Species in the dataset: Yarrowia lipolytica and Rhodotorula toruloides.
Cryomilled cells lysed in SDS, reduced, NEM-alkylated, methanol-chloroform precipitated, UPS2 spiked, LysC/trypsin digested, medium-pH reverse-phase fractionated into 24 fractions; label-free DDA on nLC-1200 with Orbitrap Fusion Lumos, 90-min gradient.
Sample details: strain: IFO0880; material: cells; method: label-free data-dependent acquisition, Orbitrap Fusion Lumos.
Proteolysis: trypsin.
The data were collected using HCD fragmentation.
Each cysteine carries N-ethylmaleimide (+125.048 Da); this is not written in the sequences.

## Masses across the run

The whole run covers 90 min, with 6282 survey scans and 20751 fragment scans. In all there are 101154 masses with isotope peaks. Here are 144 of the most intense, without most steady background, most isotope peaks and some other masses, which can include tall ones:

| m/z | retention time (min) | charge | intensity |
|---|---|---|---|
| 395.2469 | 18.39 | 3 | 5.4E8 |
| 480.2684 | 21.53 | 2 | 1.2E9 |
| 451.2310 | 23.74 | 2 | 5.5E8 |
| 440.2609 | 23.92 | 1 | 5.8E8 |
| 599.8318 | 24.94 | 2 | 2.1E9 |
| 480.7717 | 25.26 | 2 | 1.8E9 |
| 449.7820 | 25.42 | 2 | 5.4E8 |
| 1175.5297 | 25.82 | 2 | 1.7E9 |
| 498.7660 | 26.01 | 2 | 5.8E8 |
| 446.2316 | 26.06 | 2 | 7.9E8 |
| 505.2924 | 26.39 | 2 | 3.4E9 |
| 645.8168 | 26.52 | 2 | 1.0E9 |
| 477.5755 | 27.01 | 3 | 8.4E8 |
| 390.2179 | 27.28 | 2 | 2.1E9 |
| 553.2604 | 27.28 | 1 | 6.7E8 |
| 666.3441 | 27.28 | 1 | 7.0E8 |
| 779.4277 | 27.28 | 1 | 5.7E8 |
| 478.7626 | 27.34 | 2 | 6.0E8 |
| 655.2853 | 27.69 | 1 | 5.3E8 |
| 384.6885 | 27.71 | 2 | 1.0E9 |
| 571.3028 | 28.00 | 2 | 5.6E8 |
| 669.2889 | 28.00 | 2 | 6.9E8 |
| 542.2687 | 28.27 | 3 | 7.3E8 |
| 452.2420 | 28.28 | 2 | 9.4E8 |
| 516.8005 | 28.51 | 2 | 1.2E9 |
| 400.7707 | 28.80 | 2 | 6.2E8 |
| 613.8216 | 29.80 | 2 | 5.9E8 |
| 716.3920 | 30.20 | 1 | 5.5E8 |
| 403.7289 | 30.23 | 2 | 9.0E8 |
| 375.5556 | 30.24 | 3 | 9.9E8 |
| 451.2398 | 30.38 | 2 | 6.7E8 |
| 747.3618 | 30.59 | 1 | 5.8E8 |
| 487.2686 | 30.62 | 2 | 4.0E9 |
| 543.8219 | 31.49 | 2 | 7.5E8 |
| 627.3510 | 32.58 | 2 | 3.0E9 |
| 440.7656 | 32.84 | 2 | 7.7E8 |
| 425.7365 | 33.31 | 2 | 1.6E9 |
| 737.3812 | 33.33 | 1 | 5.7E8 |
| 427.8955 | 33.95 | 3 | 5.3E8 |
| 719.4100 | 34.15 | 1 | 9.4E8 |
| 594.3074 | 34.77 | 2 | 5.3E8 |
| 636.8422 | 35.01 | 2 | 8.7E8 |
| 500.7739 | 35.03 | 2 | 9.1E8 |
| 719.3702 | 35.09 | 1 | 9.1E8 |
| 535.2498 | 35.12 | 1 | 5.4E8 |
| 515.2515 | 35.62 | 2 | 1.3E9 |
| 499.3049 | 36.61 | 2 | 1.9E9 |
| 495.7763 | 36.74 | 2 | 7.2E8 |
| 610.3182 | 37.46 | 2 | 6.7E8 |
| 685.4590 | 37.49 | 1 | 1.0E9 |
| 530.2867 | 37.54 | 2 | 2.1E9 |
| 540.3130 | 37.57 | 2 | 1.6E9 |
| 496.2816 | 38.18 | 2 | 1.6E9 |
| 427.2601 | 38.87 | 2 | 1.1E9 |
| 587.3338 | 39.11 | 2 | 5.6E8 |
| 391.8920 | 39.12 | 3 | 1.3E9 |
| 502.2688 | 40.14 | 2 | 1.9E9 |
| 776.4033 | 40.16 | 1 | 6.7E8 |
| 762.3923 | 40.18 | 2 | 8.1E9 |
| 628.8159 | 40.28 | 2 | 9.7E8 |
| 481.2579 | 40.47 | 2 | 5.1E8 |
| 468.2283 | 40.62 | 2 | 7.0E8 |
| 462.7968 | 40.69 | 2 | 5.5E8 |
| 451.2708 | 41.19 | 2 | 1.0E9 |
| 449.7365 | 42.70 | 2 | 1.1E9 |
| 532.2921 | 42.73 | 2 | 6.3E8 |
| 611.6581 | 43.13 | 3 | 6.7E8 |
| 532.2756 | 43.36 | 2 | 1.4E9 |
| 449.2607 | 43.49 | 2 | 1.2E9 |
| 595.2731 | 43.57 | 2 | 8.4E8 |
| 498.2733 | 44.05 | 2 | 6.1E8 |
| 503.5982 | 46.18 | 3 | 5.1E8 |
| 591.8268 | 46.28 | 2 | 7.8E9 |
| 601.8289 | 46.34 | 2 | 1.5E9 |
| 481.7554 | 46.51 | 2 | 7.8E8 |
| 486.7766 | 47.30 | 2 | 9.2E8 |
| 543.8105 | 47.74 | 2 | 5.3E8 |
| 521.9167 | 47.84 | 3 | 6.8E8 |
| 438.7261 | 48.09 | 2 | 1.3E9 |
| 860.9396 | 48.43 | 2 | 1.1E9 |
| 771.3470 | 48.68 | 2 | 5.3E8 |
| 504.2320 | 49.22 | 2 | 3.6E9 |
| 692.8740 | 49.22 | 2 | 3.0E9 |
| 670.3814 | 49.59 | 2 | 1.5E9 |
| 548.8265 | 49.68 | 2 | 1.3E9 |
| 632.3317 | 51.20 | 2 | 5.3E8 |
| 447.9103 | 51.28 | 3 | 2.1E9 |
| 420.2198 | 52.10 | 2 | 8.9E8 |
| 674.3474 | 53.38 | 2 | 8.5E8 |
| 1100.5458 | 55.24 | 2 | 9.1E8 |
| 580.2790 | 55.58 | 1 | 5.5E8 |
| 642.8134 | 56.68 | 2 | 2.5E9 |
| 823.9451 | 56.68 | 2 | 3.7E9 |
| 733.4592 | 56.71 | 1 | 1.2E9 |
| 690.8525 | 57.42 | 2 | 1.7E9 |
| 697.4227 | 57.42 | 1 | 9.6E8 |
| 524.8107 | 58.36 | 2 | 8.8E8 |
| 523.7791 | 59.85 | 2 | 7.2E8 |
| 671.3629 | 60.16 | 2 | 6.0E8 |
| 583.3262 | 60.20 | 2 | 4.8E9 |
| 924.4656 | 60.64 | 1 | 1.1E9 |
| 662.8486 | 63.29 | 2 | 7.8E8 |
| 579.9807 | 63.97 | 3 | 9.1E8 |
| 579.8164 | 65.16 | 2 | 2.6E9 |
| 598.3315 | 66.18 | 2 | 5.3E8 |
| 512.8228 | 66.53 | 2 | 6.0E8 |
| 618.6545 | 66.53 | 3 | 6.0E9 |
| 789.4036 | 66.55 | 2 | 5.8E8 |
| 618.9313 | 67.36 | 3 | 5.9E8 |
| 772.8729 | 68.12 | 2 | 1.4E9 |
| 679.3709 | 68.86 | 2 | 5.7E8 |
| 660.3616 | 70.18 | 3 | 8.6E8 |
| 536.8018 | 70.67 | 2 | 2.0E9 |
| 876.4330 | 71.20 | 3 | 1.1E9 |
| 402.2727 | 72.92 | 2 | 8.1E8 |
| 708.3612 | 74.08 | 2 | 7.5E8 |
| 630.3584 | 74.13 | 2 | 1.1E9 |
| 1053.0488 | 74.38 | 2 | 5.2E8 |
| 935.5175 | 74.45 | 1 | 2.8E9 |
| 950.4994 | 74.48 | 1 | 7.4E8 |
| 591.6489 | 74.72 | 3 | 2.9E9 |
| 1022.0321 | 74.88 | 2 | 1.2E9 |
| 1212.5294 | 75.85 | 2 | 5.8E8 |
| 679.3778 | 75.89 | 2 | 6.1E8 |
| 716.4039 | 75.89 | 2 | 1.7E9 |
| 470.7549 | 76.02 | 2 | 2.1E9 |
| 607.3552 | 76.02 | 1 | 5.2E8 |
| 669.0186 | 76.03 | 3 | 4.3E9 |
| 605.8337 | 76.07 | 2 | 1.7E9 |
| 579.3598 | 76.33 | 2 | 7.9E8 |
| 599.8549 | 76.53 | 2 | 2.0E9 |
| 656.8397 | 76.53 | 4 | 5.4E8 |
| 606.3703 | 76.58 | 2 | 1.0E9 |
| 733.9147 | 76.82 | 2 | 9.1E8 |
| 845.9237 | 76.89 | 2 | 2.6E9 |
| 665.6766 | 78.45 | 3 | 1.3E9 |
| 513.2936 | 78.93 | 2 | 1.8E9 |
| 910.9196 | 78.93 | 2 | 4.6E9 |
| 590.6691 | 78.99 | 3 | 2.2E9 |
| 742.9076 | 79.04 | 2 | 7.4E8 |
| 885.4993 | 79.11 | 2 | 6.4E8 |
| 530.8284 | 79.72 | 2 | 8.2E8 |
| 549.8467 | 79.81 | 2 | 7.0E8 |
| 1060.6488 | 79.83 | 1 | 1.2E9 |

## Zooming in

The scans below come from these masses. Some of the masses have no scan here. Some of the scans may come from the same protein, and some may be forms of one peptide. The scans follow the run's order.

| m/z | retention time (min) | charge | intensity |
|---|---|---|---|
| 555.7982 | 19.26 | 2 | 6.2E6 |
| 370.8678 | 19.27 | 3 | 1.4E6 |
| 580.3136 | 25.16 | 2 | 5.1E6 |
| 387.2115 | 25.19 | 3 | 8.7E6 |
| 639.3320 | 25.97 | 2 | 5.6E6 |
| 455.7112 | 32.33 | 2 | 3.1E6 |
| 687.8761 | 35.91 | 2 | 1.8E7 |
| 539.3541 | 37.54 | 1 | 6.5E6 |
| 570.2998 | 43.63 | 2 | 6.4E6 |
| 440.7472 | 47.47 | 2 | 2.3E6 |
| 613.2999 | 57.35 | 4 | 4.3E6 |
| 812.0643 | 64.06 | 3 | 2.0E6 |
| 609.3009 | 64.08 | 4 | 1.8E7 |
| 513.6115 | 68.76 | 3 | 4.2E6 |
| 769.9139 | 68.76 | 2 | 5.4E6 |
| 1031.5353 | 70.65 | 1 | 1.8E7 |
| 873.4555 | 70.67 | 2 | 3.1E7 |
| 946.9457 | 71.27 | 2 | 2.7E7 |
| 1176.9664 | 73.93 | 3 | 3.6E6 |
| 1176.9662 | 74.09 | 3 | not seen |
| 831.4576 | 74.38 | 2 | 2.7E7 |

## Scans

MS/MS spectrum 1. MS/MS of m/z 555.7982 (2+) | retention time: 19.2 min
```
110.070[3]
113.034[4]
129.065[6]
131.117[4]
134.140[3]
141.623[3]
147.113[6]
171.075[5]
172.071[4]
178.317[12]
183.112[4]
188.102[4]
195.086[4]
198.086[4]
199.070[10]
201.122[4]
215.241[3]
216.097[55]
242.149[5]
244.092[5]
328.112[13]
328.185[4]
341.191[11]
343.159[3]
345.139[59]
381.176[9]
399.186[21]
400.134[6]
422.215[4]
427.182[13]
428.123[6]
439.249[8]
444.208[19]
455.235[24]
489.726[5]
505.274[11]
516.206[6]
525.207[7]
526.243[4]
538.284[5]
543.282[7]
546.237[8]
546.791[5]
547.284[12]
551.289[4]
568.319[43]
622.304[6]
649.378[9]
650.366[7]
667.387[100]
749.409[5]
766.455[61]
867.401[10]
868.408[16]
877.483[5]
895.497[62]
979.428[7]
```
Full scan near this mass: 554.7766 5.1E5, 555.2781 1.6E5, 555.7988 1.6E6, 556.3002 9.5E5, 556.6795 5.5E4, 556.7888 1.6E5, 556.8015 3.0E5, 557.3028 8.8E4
Annotation:
- 147.113: y1+ +K
- 341.191: y3+ +GH
- 455.235: y4+ +N
- 568.319: y5+ +I
- 667.387: y6+ +V
- 766.455: y7+ +V
- 895.497: y8+ +E
- 505.274: y9++ +N
- 216.097: b2+ +TN
- 345.139: b3+ +E
- 444.208: b4+ +V
- 543.282: b5+ +V
- 551.289: y5-NH3+
- 650.366: y6-NH3+
- 877.483: y8-H2O+
- 439.249: y8-H2O++
- 198.086: b2-H2O+
- 199.070: b2-NH3+
- 328.112: b3-NH3+
- 427.182: b4-NH3+
- 188.102: a2+
- 546.791: parent-H2O++
- 547.284: parent-NH3++
- 172.071: internal NG
- 195.086: internal GH
- 244.092: internal NE
- 328.185: internal EVV
- 343.159: internal NEV
- 422.215: internal INGH
- 110.070: immonium H
Top hit: TNEVVINGHK
Assignment confidence: secure
Lower-ranked matches: none
Protein: Acyl-CoA dehydrogenase/oxidase, N-terminal and middle domain-containing protein (FGENESH: predicted gene_12.305, A0A0K3CKX0)

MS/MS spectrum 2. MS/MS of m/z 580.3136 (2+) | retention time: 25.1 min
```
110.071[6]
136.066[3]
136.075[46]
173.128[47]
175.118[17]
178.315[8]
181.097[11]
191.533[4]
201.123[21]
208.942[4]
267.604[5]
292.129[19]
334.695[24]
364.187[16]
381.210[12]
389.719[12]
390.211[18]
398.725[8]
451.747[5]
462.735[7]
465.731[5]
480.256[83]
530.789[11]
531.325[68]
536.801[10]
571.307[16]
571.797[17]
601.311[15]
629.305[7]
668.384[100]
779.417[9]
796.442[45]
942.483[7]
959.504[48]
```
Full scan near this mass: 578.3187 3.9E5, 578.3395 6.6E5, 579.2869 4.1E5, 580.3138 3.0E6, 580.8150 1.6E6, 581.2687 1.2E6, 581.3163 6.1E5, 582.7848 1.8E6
Annotation:
- 175.118: y1+ +R
- 531.325: y5+
- 668.384: y6+ +H
- 334.695: y6++
- 796.442: y7+ +Q
- 398.725: y7++
- 959.504: y8+ +Y
- 480.256: y8++
- 536.801: y9++ +L
- 201.123: b2+ +SL
- 364.187: b3+ +Y
- 629.305: b5+ +QH
- 779.417: y7-NH3+
- 389.719: y7-H2O++
- 390.211: y7-NH3++
- 942.483: y8-NH3+
- 173.128: a2+
- 601.311: a5+
- 571.307: parent-H2O++
- 571.797: parent-NH3++
- 292.129: internal YQ
- 110.071: immonium H
- 136.075: immonium Y
Top hit: SLYQHGTVVR
Assignment confidence: secure
Lower-ranked matches: none
Protein: Acyl-CoA dehydrogenase/oxidase, N-terminal and middle domain-containing protein (FGENESH: predicted gene_12.305, A0A0K3CKX0)

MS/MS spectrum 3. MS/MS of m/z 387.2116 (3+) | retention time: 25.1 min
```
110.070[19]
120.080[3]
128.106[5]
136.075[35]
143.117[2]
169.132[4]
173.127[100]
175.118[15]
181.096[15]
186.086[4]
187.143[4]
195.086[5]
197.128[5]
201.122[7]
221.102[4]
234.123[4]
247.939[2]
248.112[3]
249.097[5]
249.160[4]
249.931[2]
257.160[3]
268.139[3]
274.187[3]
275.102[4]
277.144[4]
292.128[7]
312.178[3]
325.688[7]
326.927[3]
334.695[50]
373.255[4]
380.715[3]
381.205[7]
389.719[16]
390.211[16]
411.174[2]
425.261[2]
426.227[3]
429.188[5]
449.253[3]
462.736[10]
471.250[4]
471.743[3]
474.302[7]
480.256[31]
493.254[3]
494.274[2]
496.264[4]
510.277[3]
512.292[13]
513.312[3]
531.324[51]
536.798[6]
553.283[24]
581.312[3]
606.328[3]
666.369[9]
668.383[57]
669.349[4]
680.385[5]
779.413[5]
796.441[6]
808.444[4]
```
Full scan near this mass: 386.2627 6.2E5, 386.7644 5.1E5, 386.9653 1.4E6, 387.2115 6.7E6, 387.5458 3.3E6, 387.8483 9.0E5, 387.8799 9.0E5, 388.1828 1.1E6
Same neutral mass as scan 2, at another charge and at about the same time. Recurring here: that scan's b2+, y1+, y5+, y6+, y6++, y7+, y8++ and y9++.
Annotation:
- 175.118: y1+ +R
- 274.187: y2+ +V
- 373.255: y3+ +V
- 474.302: y4+ +T
- 531.324: y5+ +G
- 668.383: y6+ +H
- 334.695: y6++
- 796.441: y7+ +Q
- 480.256: y8++ +Y
- 536.798: y9++ +L
- 201.122: b2+ +SL
- 493.254: b9++
- 257.160: y2-NH3+
- 513.312: y5-H2O+
- 325.688: y6-H2O++
- 779.413: y7-NH3+
- 389.719: y7-H2O++
- 390.211: y7-NH3++
- 471.250: y8-H2O++
- 471.743: y8-NH3++
- 173.127: a2+
- 381.205: parent-H2O+++
- 195.086: internal HG
- 292.128: internal YQ
- 429.188: internal YQH
- 110.070: immonium H
- 136.075: immonium Y
Top hit: SLYQHGTVVR
Assignment confidence: secure
Lower-ranked matches: none
Protein: Acyl-CoA dehydrogenase/oxidase, N-terminal and middle domain-containing protein (FGENESH: predicted gene_12.305, A0A0K3CKX0)

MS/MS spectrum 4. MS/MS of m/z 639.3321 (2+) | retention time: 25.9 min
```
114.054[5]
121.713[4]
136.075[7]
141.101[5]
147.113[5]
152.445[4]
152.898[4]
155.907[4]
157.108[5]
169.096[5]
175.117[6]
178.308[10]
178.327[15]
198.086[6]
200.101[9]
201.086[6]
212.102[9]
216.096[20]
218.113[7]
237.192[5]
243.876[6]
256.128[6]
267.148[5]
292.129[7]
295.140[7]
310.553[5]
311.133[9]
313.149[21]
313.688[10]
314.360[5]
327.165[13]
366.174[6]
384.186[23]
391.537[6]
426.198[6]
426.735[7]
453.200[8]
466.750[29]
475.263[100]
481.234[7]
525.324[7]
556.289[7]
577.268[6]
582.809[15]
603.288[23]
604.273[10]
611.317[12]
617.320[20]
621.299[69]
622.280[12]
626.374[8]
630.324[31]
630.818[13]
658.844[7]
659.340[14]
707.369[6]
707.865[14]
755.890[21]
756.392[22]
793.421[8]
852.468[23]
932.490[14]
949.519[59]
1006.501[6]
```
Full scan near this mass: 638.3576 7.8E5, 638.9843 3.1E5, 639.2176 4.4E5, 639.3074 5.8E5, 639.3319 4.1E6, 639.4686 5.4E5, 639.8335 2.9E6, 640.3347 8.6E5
Annotation:
- 175.117: y1+ +R
- 525.324: y4+ +PRP
- 626.374: y5+ +T
- 313.688: y5++
- 852.468: y7+ +PE
- 426.735: y7++
- 949.519: y8+ +P
- 475.263: y8++
- 582.809: y10++ +SQ
- 114.054: b1+ +[Acetyl]-A
- 201.086: b2+ +S
- 426.198: b4+ +QP
- 1006.501: b9+
- 157.108: y1-H2O+
- 932.490: y8-NH3+
- 466.750: y8-NH3++
- 311.133: b3-H2O+
- 630.324: parent-H2O++
- 630.818: parent-NH3++
- 198.086: internal SQ-H2O
- 216.096: internal SQ
- 295.140: internal SQP-H2O
- 313.149: internal SQP
Top hit: [Acetyl]-ASQPPETPRPR
Assignment confidence: secure
Lower-ranked matches: none
Protein: Conserved oligomeric Golgi complex subunit 1 (FGENESH: predicted gene_7.288, A0A0K3CHF3)

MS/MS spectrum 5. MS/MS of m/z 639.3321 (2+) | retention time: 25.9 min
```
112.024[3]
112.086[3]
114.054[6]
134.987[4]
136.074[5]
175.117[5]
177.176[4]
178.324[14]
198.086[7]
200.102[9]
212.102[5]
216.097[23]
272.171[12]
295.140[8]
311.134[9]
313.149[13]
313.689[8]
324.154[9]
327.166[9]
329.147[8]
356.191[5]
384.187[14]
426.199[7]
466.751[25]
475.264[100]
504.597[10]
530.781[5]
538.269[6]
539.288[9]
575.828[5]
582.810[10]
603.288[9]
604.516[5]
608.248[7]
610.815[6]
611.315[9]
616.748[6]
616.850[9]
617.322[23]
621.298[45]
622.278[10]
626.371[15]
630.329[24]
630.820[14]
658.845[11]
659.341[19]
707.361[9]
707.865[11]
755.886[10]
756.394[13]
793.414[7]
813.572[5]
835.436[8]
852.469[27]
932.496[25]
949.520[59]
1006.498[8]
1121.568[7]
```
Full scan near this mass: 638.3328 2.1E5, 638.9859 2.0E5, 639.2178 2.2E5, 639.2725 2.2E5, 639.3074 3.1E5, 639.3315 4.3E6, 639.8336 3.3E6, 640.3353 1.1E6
Same precursor as scan 4 and at about the same time. Shared peaks include that scan's b9+, y1+, y5+, y5++, y7+, y8+, y8++ and y10++.
Annotation:
- 175.117: y1+ +R
- 272.171: y2+ +P
- 626.371: y5+ +TPR
- 313.689: y5++
- 852.469: y7+ +PE
- 949.520: y8+ +P
- 475.264: y8++
- 539.288: y9++ +Q
- 582.810: y10++ +S
- 114.054: b1+ +[Acetyl]-A
- 329.147: b3+ +SQ
- 426.199: b4+ +P
- 1006.498: b9+
- 835.436: y7-NH3+
- 932.496: y8-NH3+
- 466.751: y8-NH3++
- 530.781: y9-NH3++
- 311.134: b3-H2O+
- 630.329: parent-H2O++
- 630.820: parent-NH3++
- 198.086: internal SQ-H2O
- 216.097: internal SQ
- 295.140: internal SQP-H2O
- 313.149: internal SQP
- 324.154: internal PPE
- 112.086: immonium R-NH3
Top hit: [Acetyl]-ASQPPETPRPR
Assignment confidence: secure
Lower-ranked matches: none
Protein: Conserved oligomeric Golgi complex subunit 1 (FGENESH: predicted gene_7.288, A0A0K3CHF3)

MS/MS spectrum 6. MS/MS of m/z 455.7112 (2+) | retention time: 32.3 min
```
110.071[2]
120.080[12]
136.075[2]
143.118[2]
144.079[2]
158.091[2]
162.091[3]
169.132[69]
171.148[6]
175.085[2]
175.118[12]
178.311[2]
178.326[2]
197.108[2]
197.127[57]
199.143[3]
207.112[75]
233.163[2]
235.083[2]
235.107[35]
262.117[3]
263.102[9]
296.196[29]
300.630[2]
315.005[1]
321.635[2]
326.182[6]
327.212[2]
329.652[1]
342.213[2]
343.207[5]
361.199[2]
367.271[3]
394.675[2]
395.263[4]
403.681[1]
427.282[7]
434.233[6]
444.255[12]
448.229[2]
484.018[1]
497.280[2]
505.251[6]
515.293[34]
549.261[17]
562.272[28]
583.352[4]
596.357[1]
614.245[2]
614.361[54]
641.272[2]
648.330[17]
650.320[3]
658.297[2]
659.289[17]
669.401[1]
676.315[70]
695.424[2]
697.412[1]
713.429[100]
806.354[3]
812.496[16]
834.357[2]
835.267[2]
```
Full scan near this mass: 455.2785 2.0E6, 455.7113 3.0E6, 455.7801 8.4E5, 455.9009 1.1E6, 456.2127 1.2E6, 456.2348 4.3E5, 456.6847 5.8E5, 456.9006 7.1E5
Annotation:
- 175.118: y1+ +R
- 361.199: y2+ +W
- 448.229: y3+ +S
- 505.251: y4+ +G
- 562.272: y5+ +G
- 676.315: y6+ +N
- 235.107: b2+ +SF
- 158.091: y1-NH3+
- 659.289: y6-NH3+
- 329.652: y6-H2O++
- 806.354: y7-NH3+
- 403.681: y7-NH3++
- 207.112: a2+
- 120.080: immonium F
Top hit: SFNGGSWR
Assignment confidence: secure
Lower-ranked matches: none
Protein: Proteophosphoglycan 5 (AAT19DRAFT_15959, A0A2T0A5K0)

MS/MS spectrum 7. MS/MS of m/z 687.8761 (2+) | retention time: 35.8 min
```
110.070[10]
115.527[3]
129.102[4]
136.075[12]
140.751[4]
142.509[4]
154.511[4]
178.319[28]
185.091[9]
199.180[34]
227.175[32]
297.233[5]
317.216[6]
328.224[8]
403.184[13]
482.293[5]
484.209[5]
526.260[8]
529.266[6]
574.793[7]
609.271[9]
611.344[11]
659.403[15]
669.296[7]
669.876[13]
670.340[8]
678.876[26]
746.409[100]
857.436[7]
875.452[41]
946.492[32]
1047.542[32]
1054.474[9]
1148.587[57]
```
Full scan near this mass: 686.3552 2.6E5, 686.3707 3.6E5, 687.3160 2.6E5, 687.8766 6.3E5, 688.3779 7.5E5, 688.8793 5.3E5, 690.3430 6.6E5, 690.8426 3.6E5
Annotation:
- 317.216: y3+ +VAK
- 746.409: y8+
- 875.452: y9+ +E
- 946.492: y10+ +A
- 1047.542: y11+ +T
- 1148.587: y12+ +T
- 574.793: y12++
- 227.175: b2+ +IL
- 328.224: b3+ +T
- 129.102: y1-H2O+
- 857.436: y9-H2O+
- 482.293: b5-H2O+
- 611.344: b6-H2O+
- 199.180: a2+
- 678.876: parent-H2O++
- 185.091: internal PS
- 403.184: internal TTAE
- 529.266: internal PSSSAV
Top hit: ILTTAEPSSSAVAK
Assignment confidence: probable
Lower-ranked matches: none
Protein: Conserved oligomeric Golgi complex subunit 1 (FGENESH: predicted gene_7.288, A0A0K3CHF3)

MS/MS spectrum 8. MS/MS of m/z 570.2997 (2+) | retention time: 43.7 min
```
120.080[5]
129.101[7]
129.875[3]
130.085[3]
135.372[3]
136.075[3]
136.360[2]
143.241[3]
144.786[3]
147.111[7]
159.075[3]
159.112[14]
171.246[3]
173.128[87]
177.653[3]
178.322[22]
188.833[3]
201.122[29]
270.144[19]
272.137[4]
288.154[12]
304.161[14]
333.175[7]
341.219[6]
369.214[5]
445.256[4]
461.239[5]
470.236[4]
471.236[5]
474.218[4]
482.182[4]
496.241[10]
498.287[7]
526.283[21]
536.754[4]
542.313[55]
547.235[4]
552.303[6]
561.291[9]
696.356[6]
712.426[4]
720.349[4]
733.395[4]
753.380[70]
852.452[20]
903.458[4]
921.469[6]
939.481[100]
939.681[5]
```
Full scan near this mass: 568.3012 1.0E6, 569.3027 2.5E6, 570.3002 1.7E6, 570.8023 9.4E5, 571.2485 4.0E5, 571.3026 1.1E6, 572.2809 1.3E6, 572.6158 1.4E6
Annotation:
- 147.111: y1+ +K
- 333.175: y3+ +GE
- 496.241: y4+ +Y
- 696.356: y6+ +TV
- 753.380: y7+ +G
- 852.452: y8+ +V
- 939.481: y9+ +S
- 470.236: y9++
- 201.122: b2+ +SL
- 288.154: b3+ +S
- 129.101: y1-H2O+
- 130.085: y1-NH3+
- 921.469: y9-H2O+
- 461.239: y9-H2O++
- 270.144: b3-H2O+
- 369.214: b4-H2O+
- 173.128: a2+
- 561.291: parent-H2O++
- 159.075: internal GT
- 136.075: immonium Y
Top hit: SLSVGTVYGEK
Assignment confidence: secure
Lower-ranked matches: none
Protein: Sodium/hydrogen exchanger family-domain containing protein (AAT19DRAFT_11748, A0A2S9ZWG8)

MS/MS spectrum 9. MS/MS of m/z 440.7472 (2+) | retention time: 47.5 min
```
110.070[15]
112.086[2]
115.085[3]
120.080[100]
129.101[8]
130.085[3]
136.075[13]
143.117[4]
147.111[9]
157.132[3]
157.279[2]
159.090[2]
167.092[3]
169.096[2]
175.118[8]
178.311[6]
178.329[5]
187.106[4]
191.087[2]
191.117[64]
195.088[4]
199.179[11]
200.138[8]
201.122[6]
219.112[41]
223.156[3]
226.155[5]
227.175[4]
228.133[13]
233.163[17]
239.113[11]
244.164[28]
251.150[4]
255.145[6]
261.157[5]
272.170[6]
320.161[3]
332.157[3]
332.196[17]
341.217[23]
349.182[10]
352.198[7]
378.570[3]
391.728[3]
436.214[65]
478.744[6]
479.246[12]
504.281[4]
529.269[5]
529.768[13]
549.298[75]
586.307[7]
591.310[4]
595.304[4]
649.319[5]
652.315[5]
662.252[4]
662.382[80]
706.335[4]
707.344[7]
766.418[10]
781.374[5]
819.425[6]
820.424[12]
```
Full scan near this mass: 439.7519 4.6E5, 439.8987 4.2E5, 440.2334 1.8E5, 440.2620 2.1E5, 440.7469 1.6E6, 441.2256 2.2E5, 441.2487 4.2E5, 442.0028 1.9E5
Annotation:
- 175.118: y1+ +R
- 349.182: y3+ +SS
- 436.214: y4+ +S
- 549.298: y5+ +L
- 662.382: y6+ +L
- 219.112: b2+ +AF
- 332.196: b3+ +L
- 332.157: y3-NH3+
- 191.117: a2+
- 199.179: internal LL-CO
- 201.122: internal LS
- 227.175: internal LL
- 233.163: internal FL-CO
- 261.157: internal FL
- 112.086: immonium R-NH3
- 120.080: immonium F
Top hit: AFLLSSSR
Assignment confidence: secure
Lower-ranked matches: none
Protein: Conserved oligomeric Golgi complex subunit 1 (FGENESH: predicted gene_7.288, A0A0K3CHF3)

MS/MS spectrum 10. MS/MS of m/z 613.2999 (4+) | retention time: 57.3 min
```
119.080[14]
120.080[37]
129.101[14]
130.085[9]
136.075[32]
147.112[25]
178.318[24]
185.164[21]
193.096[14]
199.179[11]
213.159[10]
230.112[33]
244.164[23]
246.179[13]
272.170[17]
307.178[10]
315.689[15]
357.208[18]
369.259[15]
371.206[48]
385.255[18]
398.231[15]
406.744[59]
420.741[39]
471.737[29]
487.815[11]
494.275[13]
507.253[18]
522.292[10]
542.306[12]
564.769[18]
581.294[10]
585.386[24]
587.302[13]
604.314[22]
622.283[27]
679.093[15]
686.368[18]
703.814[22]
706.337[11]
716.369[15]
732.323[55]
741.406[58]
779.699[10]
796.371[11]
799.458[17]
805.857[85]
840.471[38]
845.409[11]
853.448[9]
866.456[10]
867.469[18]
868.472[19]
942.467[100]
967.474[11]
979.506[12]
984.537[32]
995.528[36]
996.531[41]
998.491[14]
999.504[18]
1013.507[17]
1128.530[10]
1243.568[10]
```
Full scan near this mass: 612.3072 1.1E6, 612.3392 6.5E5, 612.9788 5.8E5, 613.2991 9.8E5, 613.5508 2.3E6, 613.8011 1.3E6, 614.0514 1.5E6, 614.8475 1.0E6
Annotation:
- 147.112: y1+ +K
- 246.179: y2+ +V
- 522.292: y4+ +FE
- 716.369: y6+ +GH
- 845.409: y7+ +E
- 942.467: y8+ +P
- 471.737: y8++
- 1013.507: y9+ +A
- 507.253: y9++
- 1128.530: y10+ +D
- 564.769: y10++
- 1243.568: y11+ +D
- 622.283: y11++
- 703.814: y12++ +Y
- 732.323: y13++ +G
- 805.857: y14++ +F
- 779.699: y20+++
- 213.159: b2+ +LV
- 369.259: b3+ +R
- 307.178: b5++ +PM[Oxidation]
- 741.406: b6+ +Q
- 371.206: b6++
- 840.471: b7+ +V
- 420.741: b7++
- 494.275: b8++ +F
- 604.314: b10++ +GY
- 129.101: y1-H2O+
- 130.085: y1-NH3+
- 357.208: y3-H2O+
- 185.164: a2+
- 120.080: immonium F
- 136.075: immonium Y
Top hit: LVRPM[Oxidation]QVFGYDDAPEGHFEVK
Assignment confidence: secure
Lower-ranked matches: none
Protein: Acyl-CoA dehydrogenase/oxidase, N-terminal and middle domain-containing protein (FGENESH: predicted gene_12.305, A0A0K3CKX0)
Looks chimeric with: AAVGQLVDIDPK [z=2] - y2+ 244.164, y5+ 587.302, y6+ 686.368, y7+ 799.458, y9+ 984.537

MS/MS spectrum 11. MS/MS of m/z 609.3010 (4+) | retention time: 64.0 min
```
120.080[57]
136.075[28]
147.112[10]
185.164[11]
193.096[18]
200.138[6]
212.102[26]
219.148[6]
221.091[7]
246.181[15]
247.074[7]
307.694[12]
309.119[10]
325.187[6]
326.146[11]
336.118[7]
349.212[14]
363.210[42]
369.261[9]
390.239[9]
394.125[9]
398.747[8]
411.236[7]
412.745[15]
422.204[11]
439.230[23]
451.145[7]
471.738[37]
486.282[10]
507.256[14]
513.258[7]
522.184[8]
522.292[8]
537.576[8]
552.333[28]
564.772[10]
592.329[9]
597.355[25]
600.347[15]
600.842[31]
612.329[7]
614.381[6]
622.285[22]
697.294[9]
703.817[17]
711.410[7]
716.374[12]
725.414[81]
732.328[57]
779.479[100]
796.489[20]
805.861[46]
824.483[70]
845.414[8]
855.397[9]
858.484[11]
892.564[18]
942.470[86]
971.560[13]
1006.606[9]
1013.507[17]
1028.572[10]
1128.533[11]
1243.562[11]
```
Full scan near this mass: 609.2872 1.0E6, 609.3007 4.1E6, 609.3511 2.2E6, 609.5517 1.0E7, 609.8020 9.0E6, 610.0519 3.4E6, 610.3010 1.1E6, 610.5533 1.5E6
Against scan 10, the neutral mass is about 16.00 Da lighter. The peaks in common include that scan's y9++, y10+, y10++, y11+, y11++, y12++, y13++ and y14++. Shifted by that mass, divided by the ion's charge: that scan's b6+ to 725.414, b6++ to 363.210, b7+ to 824.483, b7++ to 412.745, b8++ to 486.282.
Annotation:
- 147.112: y1+ +K
- 246.181: y2+ +V
- 522.292: y4+ +FE
- 716.374: y6+ +GH
- 845.414: y7+ +E
- 942.470: y8+ +P
- 471.738: y8++
- 1013.507: y9+ +A
- 507.256: y9++
- 1128.533: y10+ +D
- 564.772: y10++
- 1243.562: y11+ +D
- 622.285: y11++
- 703.817: y12++ +Y
- 732.328: y13++ +G
- 805.861: y14++ +F
- 537.576: y14+++
- 855.397: y15++ +V
- 369.261: b3+ +LVR
- 597.355: b5+ +PM
- 725.414: b6+ +Q
- 363.210: b6++
- 824.483: b7+ +V
- 412.745: b7++
- 971.560: b8+ +F
- 486.282: b8++
- 1028.572: b9+ +G
- 185.164: a2+
- 796.489: a7+
- 193.096: internal GY-CO
- 221.091: internal GY
- 336.118: internal GYD
- 394.125: internal YDD
- 451.145: internal GYDD
- 513.258: internal RPMQ
- 697.294: internal PEGHFE
- 120.080: immonium F
- 136.075: immonium Y
Top hit: LVRPMQVFGYDDAPEGHFEVK
Assignment confidence: secure
Lower-ranked matches: none
Protein: Acyl-CoA dehydrogenase/oxidase, N-terminal and middle domain-containing protein (FGENESH: predicted gene_12.305, A0A0K3CKX0)

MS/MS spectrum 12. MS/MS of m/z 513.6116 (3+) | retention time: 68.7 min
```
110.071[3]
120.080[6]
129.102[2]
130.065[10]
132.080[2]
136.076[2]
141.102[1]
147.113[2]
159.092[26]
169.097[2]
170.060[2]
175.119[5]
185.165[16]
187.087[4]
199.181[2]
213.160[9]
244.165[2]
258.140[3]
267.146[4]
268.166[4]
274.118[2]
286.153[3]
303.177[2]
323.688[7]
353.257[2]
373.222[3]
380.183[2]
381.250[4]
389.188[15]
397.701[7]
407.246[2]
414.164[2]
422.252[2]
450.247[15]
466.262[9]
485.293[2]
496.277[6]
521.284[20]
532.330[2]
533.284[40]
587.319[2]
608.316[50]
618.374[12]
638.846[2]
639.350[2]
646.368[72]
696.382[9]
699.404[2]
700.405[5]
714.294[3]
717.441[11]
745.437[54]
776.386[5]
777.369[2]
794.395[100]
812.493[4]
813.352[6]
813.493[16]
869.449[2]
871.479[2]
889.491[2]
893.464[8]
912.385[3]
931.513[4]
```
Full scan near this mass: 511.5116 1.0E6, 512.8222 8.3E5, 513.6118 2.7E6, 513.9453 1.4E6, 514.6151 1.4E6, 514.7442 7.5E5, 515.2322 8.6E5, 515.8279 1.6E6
Annotation:
- 175.119: y1+ +R
- 303.177: y2+ +Q
- 450.247: y3+ +F
- 521.284: y4+ +A
- 608.316: y5+ +S
- 794.395: y6+ +W
- 397.701: y6++
- 893.464: y7+ +V
- 533.284: b4+
- 267.146: b4++
- 646.368: b5+ +L
- 323.688: b5++
- 745.437: b6+ +V
- 373.222: b6++
- 931.513: b7+ +W
- 466.262: b7++
- 286.153: y2-NH3+
- 776.386: y6-H2O+
- 777.369: y6-NH3+
- 389.188: y6-NH3++
- 258.140: b4-H2O++
- 618.374: a5+
- 717.441: a6+
- 185.165: internal LV-CO
- 213.160: internal LV
- 274.118: internal WS
- 120.080: immonium F
- 159.092: immonium W
Top hit: RFTQLVWSAFQR
Assignment confidence: secure
Lower-ranked matches: none
Protein: RHTO0S10e07536g1_1 (RHTO0S_10e07536g, A0A061B5Q5)

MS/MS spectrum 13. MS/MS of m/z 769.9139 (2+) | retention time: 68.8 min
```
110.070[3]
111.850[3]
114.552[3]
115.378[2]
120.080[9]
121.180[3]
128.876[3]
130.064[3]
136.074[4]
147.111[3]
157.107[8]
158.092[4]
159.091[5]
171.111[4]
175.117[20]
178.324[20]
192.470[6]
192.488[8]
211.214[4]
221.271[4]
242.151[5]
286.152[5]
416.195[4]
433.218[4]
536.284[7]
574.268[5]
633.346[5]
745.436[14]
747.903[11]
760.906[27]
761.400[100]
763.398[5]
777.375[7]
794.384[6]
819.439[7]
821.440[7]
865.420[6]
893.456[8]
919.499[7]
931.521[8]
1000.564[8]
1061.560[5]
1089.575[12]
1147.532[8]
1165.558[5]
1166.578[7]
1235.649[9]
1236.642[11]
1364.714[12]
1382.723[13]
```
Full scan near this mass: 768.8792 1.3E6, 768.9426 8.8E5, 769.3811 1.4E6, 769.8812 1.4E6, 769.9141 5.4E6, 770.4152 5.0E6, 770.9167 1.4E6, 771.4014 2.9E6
The same neutral mass as scan 12, at another charge and at about the same time. Recurring here: scan 12's b6+, b7+, y1+, y6+ and y7+.
Annotation:
- 175.117: y1+ +R
- 794.384: y6+
- 893.456: y7+ +V
- 1235.649: y10+ +TQL
- 1382.723: y11+ +F
- 745.436: b6+
- 931.521: b7+ +W
- 1089.575: b9+ +SA
- 1236.642: b10+ +F
- 1364.714: b11+ +Q
- 157.107: y1-H2O+
- 158.092: y1-NH3+
- 286.152: y2-NH3+
- 433.218: y3-NH3+
- 777.375: y6-NH3+
- 536.284: b9-H2O++
- 760.906: parent-H2O++
- 761.400: parent-NH3++
- 242.151: internal QL
- 120.080: immonium F
- 159.091: immonium W
Top hit: RFTQLVWSAFQR
Assignment confidence: secure
Lower-ranked matches: none
Protein: RHTO0S10e07536g1_1 (RHTO0S_10e07536g, A0A061B5Q5)

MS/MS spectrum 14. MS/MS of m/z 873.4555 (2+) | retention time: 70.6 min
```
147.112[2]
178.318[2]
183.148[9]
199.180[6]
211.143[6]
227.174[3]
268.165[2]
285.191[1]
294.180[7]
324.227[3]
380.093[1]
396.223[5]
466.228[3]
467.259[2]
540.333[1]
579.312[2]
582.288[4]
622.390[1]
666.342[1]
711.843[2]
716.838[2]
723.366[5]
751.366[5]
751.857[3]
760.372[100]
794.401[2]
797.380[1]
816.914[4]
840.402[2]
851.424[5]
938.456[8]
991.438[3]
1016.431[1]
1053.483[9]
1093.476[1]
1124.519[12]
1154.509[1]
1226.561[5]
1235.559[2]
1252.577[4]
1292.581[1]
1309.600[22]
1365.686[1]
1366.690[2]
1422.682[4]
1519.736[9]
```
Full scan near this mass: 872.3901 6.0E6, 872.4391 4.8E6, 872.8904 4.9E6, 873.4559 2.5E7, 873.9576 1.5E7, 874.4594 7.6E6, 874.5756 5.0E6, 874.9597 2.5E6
Annotation:
- 147.112: y1+ +K
- 294.180: y2+ +F
- 466.228: y4+ +GD
- 579.312: y5+ +L
- 666.342: y6+ +S
- 723.366: y7+ +G
- 794.401: y8+ +A
- 851.424: y9+ +G
- 938.456: y10+ +S
- 1053.483: y11+ +D
- 1124.519: y12+ +A
- 1252.577: y13+ +Q
- 1309.600: y14+ +G
- 1422.682: y15+ +L
- 711.843: y15++
- 1519.736: y16+ +P
- 760.372: y16++
- 816.914: y17++ +L
- 227.174: b2+ +LL
- 324.227: b3+ +P
- 622.390: b6+ +LGQ
- 1235.559: y13-NH3+
- 1292.581: y14-NH3+
- 751.366: y16-H2O++
- 751.857: y16-NH3++
- 199.180: a2+
- 183.148: internal LP-CO
- 211.143: internal LP
- 268.165: internal PLG
- 396.223: internal PLGQ
- 467.259: internal PLGQA
- 582.288: internal PLGQAD
Top hit: LLPLGQADSGAGSLGDFK
Assignment confidence: secure
Lower-ranked matches: none
Protein: Conserved oligomeric Golgi complex subunit 1 (FGENESH: predicted gene_7.288, A0A0K3CHF3)

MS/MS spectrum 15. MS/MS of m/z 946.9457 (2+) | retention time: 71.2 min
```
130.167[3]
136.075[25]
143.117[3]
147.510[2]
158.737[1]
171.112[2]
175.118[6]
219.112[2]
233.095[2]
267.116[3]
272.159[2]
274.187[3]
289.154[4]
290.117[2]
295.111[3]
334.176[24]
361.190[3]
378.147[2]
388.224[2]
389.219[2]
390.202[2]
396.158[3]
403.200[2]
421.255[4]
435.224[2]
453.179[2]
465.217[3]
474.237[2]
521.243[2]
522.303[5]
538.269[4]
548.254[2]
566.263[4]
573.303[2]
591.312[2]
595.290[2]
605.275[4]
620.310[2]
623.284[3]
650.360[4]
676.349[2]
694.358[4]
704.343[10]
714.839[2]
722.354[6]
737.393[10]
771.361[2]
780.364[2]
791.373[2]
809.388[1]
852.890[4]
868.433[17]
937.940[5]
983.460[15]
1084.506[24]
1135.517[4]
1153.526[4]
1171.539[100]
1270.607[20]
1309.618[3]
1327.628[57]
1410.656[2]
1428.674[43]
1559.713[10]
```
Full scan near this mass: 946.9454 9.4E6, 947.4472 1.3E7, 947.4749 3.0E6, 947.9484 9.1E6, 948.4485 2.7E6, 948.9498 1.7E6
Annotation:
- 175.118: y1+ +R
- 274.187: y2+ +V
- 421.255: y3+ +F
- 522.303: y4+ +T
- 650.360: y5+ +Q
- 737.393: y6+ +S
- 868.433: y7+ +M
- 983.460: y8+ +D
- 1084.506: y9+ +T
- 1171.539: y10+ +S
- 1270.607: y11+ +V
- 1327.628: y12+ +G
- 1428.674: y13+ +T
- 714.839: y13++
- 1559.713: y14+ +M
- 780.364: y14++
- 171.112: b2+ +GL
- 334.176: b3+ +Y
- 465.217: b4+ +M
- 566.263: b5+ +T
- 623.284: b6+ +G
- 722.354: b7+ +V
- 809.388: b8+ +S
- 1153.526: y10-H2O+
- 1309.618: y12-H2O+
- 1410.656: y13-H2O+
- 771.361: y14-H2O++
- 852.890: y15-H2O++
- 548.254: b5-H2O+
- 605.275: b6-H2O+
- 704.343: b7-H2O+
- 791.373: b8-H2O+
- 143.117: a2+
- 538.269: a5+
- 595.290: a6+
- 694.358: a7+
- 937.940: parent-H2O++
- 233.095: internal MT
- 267.116: internal YM-CO
- 290.117: internal MTG
- 295.111: internal YM
- 378.147: internal YMT-H2O
- 396.158: internal YMT
- 453.179: internal YMTG
- 136.075: immonium Y
Top hit: GLYMTGVSTDMSQTFVR
Assignment confidence: secure
Lower-ranked matches: none
Protein: RHTO0S10e07536g1_1 (RHTO0S_10e07536g, A0A061B5Q5)

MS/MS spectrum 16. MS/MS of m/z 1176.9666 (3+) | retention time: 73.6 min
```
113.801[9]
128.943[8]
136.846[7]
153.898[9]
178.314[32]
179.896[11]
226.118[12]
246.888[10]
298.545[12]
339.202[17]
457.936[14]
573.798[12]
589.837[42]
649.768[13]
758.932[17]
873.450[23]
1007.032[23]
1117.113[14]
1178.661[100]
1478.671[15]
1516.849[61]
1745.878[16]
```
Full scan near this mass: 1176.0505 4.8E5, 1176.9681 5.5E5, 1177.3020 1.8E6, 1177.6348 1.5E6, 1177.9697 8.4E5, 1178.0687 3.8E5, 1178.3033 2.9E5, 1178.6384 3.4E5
Annotation:
- 1178.661: y11+
- 589.837: y11++
- 1516.849: y14+ +PQI
- 758.932: y14++
- 1745.878: b19+
- 873.450: b19++
- 1007.032: b22++ +PAV
- 226.118: internal PQ
- 339.202: internal PQI
Top hit: SEPAASASPPRAPSATPGLPAVPQIPPGALQAQQLR
Assignment confidence: uncertain
Lower-ranked matches: none
Protein: BY PROTMAP: gi|472586101|gb|EMS23643.1| Mpe1-like protein [Rhodosporidium toruloides NP11] gi|647395494|emb|CDR36949.1| RHTO0S02e08944g1_1 [Rhodosporidium toruloides] (FGENESH: predicted gene_1.179, A0A0K3C655), if the peptide is right

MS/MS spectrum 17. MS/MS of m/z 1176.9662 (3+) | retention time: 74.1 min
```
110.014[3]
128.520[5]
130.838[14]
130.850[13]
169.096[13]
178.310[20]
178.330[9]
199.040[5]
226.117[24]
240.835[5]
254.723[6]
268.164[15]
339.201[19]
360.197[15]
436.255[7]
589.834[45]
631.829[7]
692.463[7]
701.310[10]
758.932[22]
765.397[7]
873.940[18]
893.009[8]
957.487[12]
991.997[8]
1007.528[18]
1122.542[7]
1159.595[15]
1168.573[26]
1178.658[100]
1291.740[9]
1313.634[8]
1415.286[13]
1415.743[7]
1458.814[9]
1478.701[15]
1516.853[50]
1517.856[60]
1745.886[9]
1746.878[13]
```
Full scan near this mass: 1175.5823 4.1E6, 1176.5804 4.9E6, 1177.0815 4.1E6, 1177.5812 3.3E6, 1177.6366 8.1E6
Annotation:
- 1178.658: y11+
- 589.834: y11++
- 1291.740: y12+ +I
- 1516.853: y14+ +PQ
- 758.932: y14++
- 701.310: b8+
- 1122.542: b12+
- 1478.701: b16+
- 1745.886: b19+ +PGL
- 957.487: b21++ +PA
- 169.096: internal PA
- 226.117: internal PQ
- 268.164: internal PGL
- 339.201: internal PQI
- 436.255: internal PQIP
- 1517.856: y14+ isotope
- 1746.878: b19+ isotope
Top hit: SEPAASASPPRAPSATPGLPAVPQIPPGALQAQQLR
Assignment confidence: uncertain
Lower-ranked matches: none
Protein: BY PROTMAP: gi|472586101|gb|EMS23643.1| Mpe1-like protein [Rhodosporidium toruloides NP11] gi|647395494|emb|CDR36949.1| RHTO0S02e08944g1_1 [Rhodosporidium toruloides] (FGENESH: predicted gene_1.179, A0A0K3C655), if the peptide is right

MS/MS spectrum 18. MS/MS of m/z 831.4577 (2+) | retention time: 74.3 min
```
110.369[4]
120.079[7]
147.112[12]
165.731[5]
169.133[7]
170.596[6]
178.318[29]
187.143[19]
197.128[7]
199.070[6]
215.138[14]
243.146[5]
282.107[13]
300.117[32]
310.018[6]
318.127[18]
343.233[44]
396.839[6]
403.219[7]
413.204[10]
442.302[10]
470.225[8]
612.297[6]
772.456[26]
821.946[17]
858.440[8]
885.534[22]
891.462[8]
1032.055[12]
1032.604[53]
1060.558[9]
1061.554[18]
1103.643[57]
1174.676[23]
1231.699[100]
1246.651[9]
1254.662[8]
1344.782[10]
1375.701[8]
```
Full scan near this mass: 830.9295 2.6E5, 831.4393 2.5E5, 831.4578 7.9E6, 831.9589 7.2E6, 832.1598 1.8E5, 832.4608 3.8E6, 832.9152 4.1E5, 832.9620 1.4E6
Annotation:
- 147.112: y1+ +K
- 343.233: y3+ +PV
- 442.302: y4+ +V
- 772.456: y7+ +TQT
- 885.534: y8+ +L
- 1032.604: y9+ +F
- 1103.643: y10+ +A
- 1174.676: y11+ +A
- 1231.699: y12+ +G
- 1344.782: y13+ +I
- 318.127: b3+ +EST
- 199.070: b2-H2O+
- 300.117: b3-H2O+
- 413.204: b4-H2O+
- 470.225: b5-H2O+
- 612.297: b7-H2O+
- 169.133: internal VP-CO
- 187.143: internal TI-CO
- 197.128: internal VP
- 215.138: internal TI
- 120.079: immonium F
Top hit: ESTIGAAFLTQTVPVK
Assignment confidence: secure
Lower-ranked matches: none
Protein: GTP-binding protein RAB5 (FGENESH: predicted gene_13.270, A0A0K3CLP3)

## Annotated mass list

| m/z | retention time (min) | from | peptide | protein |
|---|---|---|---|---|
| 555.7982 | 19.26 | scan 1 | TNEVVINGHK | Acyl-CoA dehydrogenase/oxidase, N-terminal and middle domain-containing protein (A0A0K3CKX0) |
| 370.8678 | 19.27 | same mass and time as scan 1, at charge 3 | TNEVVINGHK | Acyl-CoA dehydrogenase/oxidase, N-terminal and middle domain-containing protein (A0A0K3CKX0) |
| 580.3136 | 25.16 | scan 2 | SLYQHGTVVR | Acyl-CoA dehydrogenase/oxidase, N-terminal and middle domain-containing protein (A0A0K3CKX0) |
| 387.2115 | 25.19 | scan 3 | SLYQHGTVVR | Acyl-CoA dehydrogenase/oxidase, N-terminal and middle domain-containing protein (A0A0K3CKX0) |
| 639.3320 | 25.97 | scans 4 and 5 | [Acetyl]-ASQPPETPRPR | Conserved oligomeric Golgi complex subunit 1 (A0A0K3CHF3) |
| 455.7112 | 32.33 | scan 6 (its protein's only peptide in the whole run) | SFNGGSWR | Proteophosphoglycan 5 (A0A2T0A5K0) (rests on one peptide) |
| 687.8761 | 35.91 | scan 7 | ILTTAEPSSSAVAK | Conserved oligomeric Golgi complex subunit 1 (A0A0K3CHF3) |
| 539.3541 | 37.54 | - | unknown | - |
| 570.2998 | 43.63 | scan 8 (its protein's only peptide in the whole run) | SLSVGTVYGEK | Sodium/hydrogen exchanger family-domain containing protein (A0A2S9ZWG8) (rests on one peptide) |
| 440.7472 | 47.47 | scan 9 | AFLLSSSR | Conserved oligomeric Golgi complex subunit 1 (A0A0K3CHF3) |
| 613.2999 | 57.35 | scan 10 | LVRPM[Oxidation]QVFGYDDAPEGHFEVK | Acyl-CoA dehydrogenase/oxidase, N-terminal and middle domain-containing protein (A0A0K3CKX0) |
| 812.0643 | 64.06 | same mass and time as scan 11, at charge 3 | LVRPMQVFGYDDAPEGHFEVK | Acyl-CoA dehydrogenase/oxidase, N-terminal and middle domain-containing protein (A0A0K3CKX0) |
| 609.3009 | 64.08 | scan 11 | LVRPMQVFGYDDAPEGHFEVK | Acyl-CoA dehydrogenase/oxidase, N-terminal and middle domain-containing protein (A0A0K3CKX0) |
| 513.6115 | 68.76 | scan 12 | RFTQLVWSAFQR | RHTO0S10e07536g1_1 (A0A061B5Q5) |
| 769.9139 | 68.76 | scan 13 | RFTQLVWSAFQR | RHTO0S10e07536g1_1 (A0A061B5Q5) |
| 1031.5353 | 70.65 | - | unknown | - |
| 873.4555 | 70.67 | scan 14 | LLPLGQADSGAGSLGDFK | Conserved oligomeric Golgi complex subunit 1 (A0A0K3CHF3) |
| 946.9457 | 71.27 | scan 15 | GLYMTGVSTDMSQTFVR | RHTO0S10e07536g1_1 (A0A061B5Q5) |
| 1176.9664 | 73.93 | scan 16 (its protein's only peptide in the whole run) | SEPAASASPPRAPSATPGLPAVPQIPPGALQAQQLR (uncertain) | BY PROTMAP: gi|472586101|gb|EMS23643.1| Mpe1-like protein [Rhodosporidium toruloides NP11] gi|647395494|emb|CDR36949.1| RHTO0S02e08944g1_1 [Rhodosporidium toruloides] (A0A0K3C655), if the peptide is right (rests on one peptide) |
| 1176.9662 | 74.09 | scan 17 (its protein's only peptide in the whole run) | SEPAASASPPRAPSATPGLPAVPQIPPGALQAQQLR (uncertain) | BY PROTMAP: gi|472586101|gb|EMS23643.1| Mpe1-like protein [Rhodosporidium toruloides NP11] gi|647395494|emb|CDR36949.1| RHTO0S02e08944g1_1 [Rhodosporidium toruloides] (A0A0K3C655), if the peptide is right (rests on one peptide) |
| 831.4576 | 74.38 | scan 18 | ESTIGAAFLTQTVPVK | GTP-binding protein RAB5 (A0A0K3CLP3) |

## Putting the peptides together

- Scans 1, 2, 3, 10 and 11: 3 peptides of Acyl-CoA dehydrogenase/oxidase, N-terminal and middle domain-containing protein (FGENESH: predicted gene_12.305, A0A0K3CKX0). These scans cover residues 183-192, 236-256 and 319-328 of its 457 residues.
- Scans 4, 5, 7, 9 and 14: 4 peptides of Conserved oligomeric Golgi complex subunit 1 (FGENESH: predicted gene_7.288, A0A0K3CHF3). These scans cover residues 2-12, 535-548, 728-735 and 983-1000 of its 1020 residues.
- Scans 12, 13 and 15: 2 peptides of RHTO0S10e07536g1_1 (RHTO0S_10e07536g, A0A061B5Q5). These scans cover residues 6-17 and 77-93 of its 166 residues.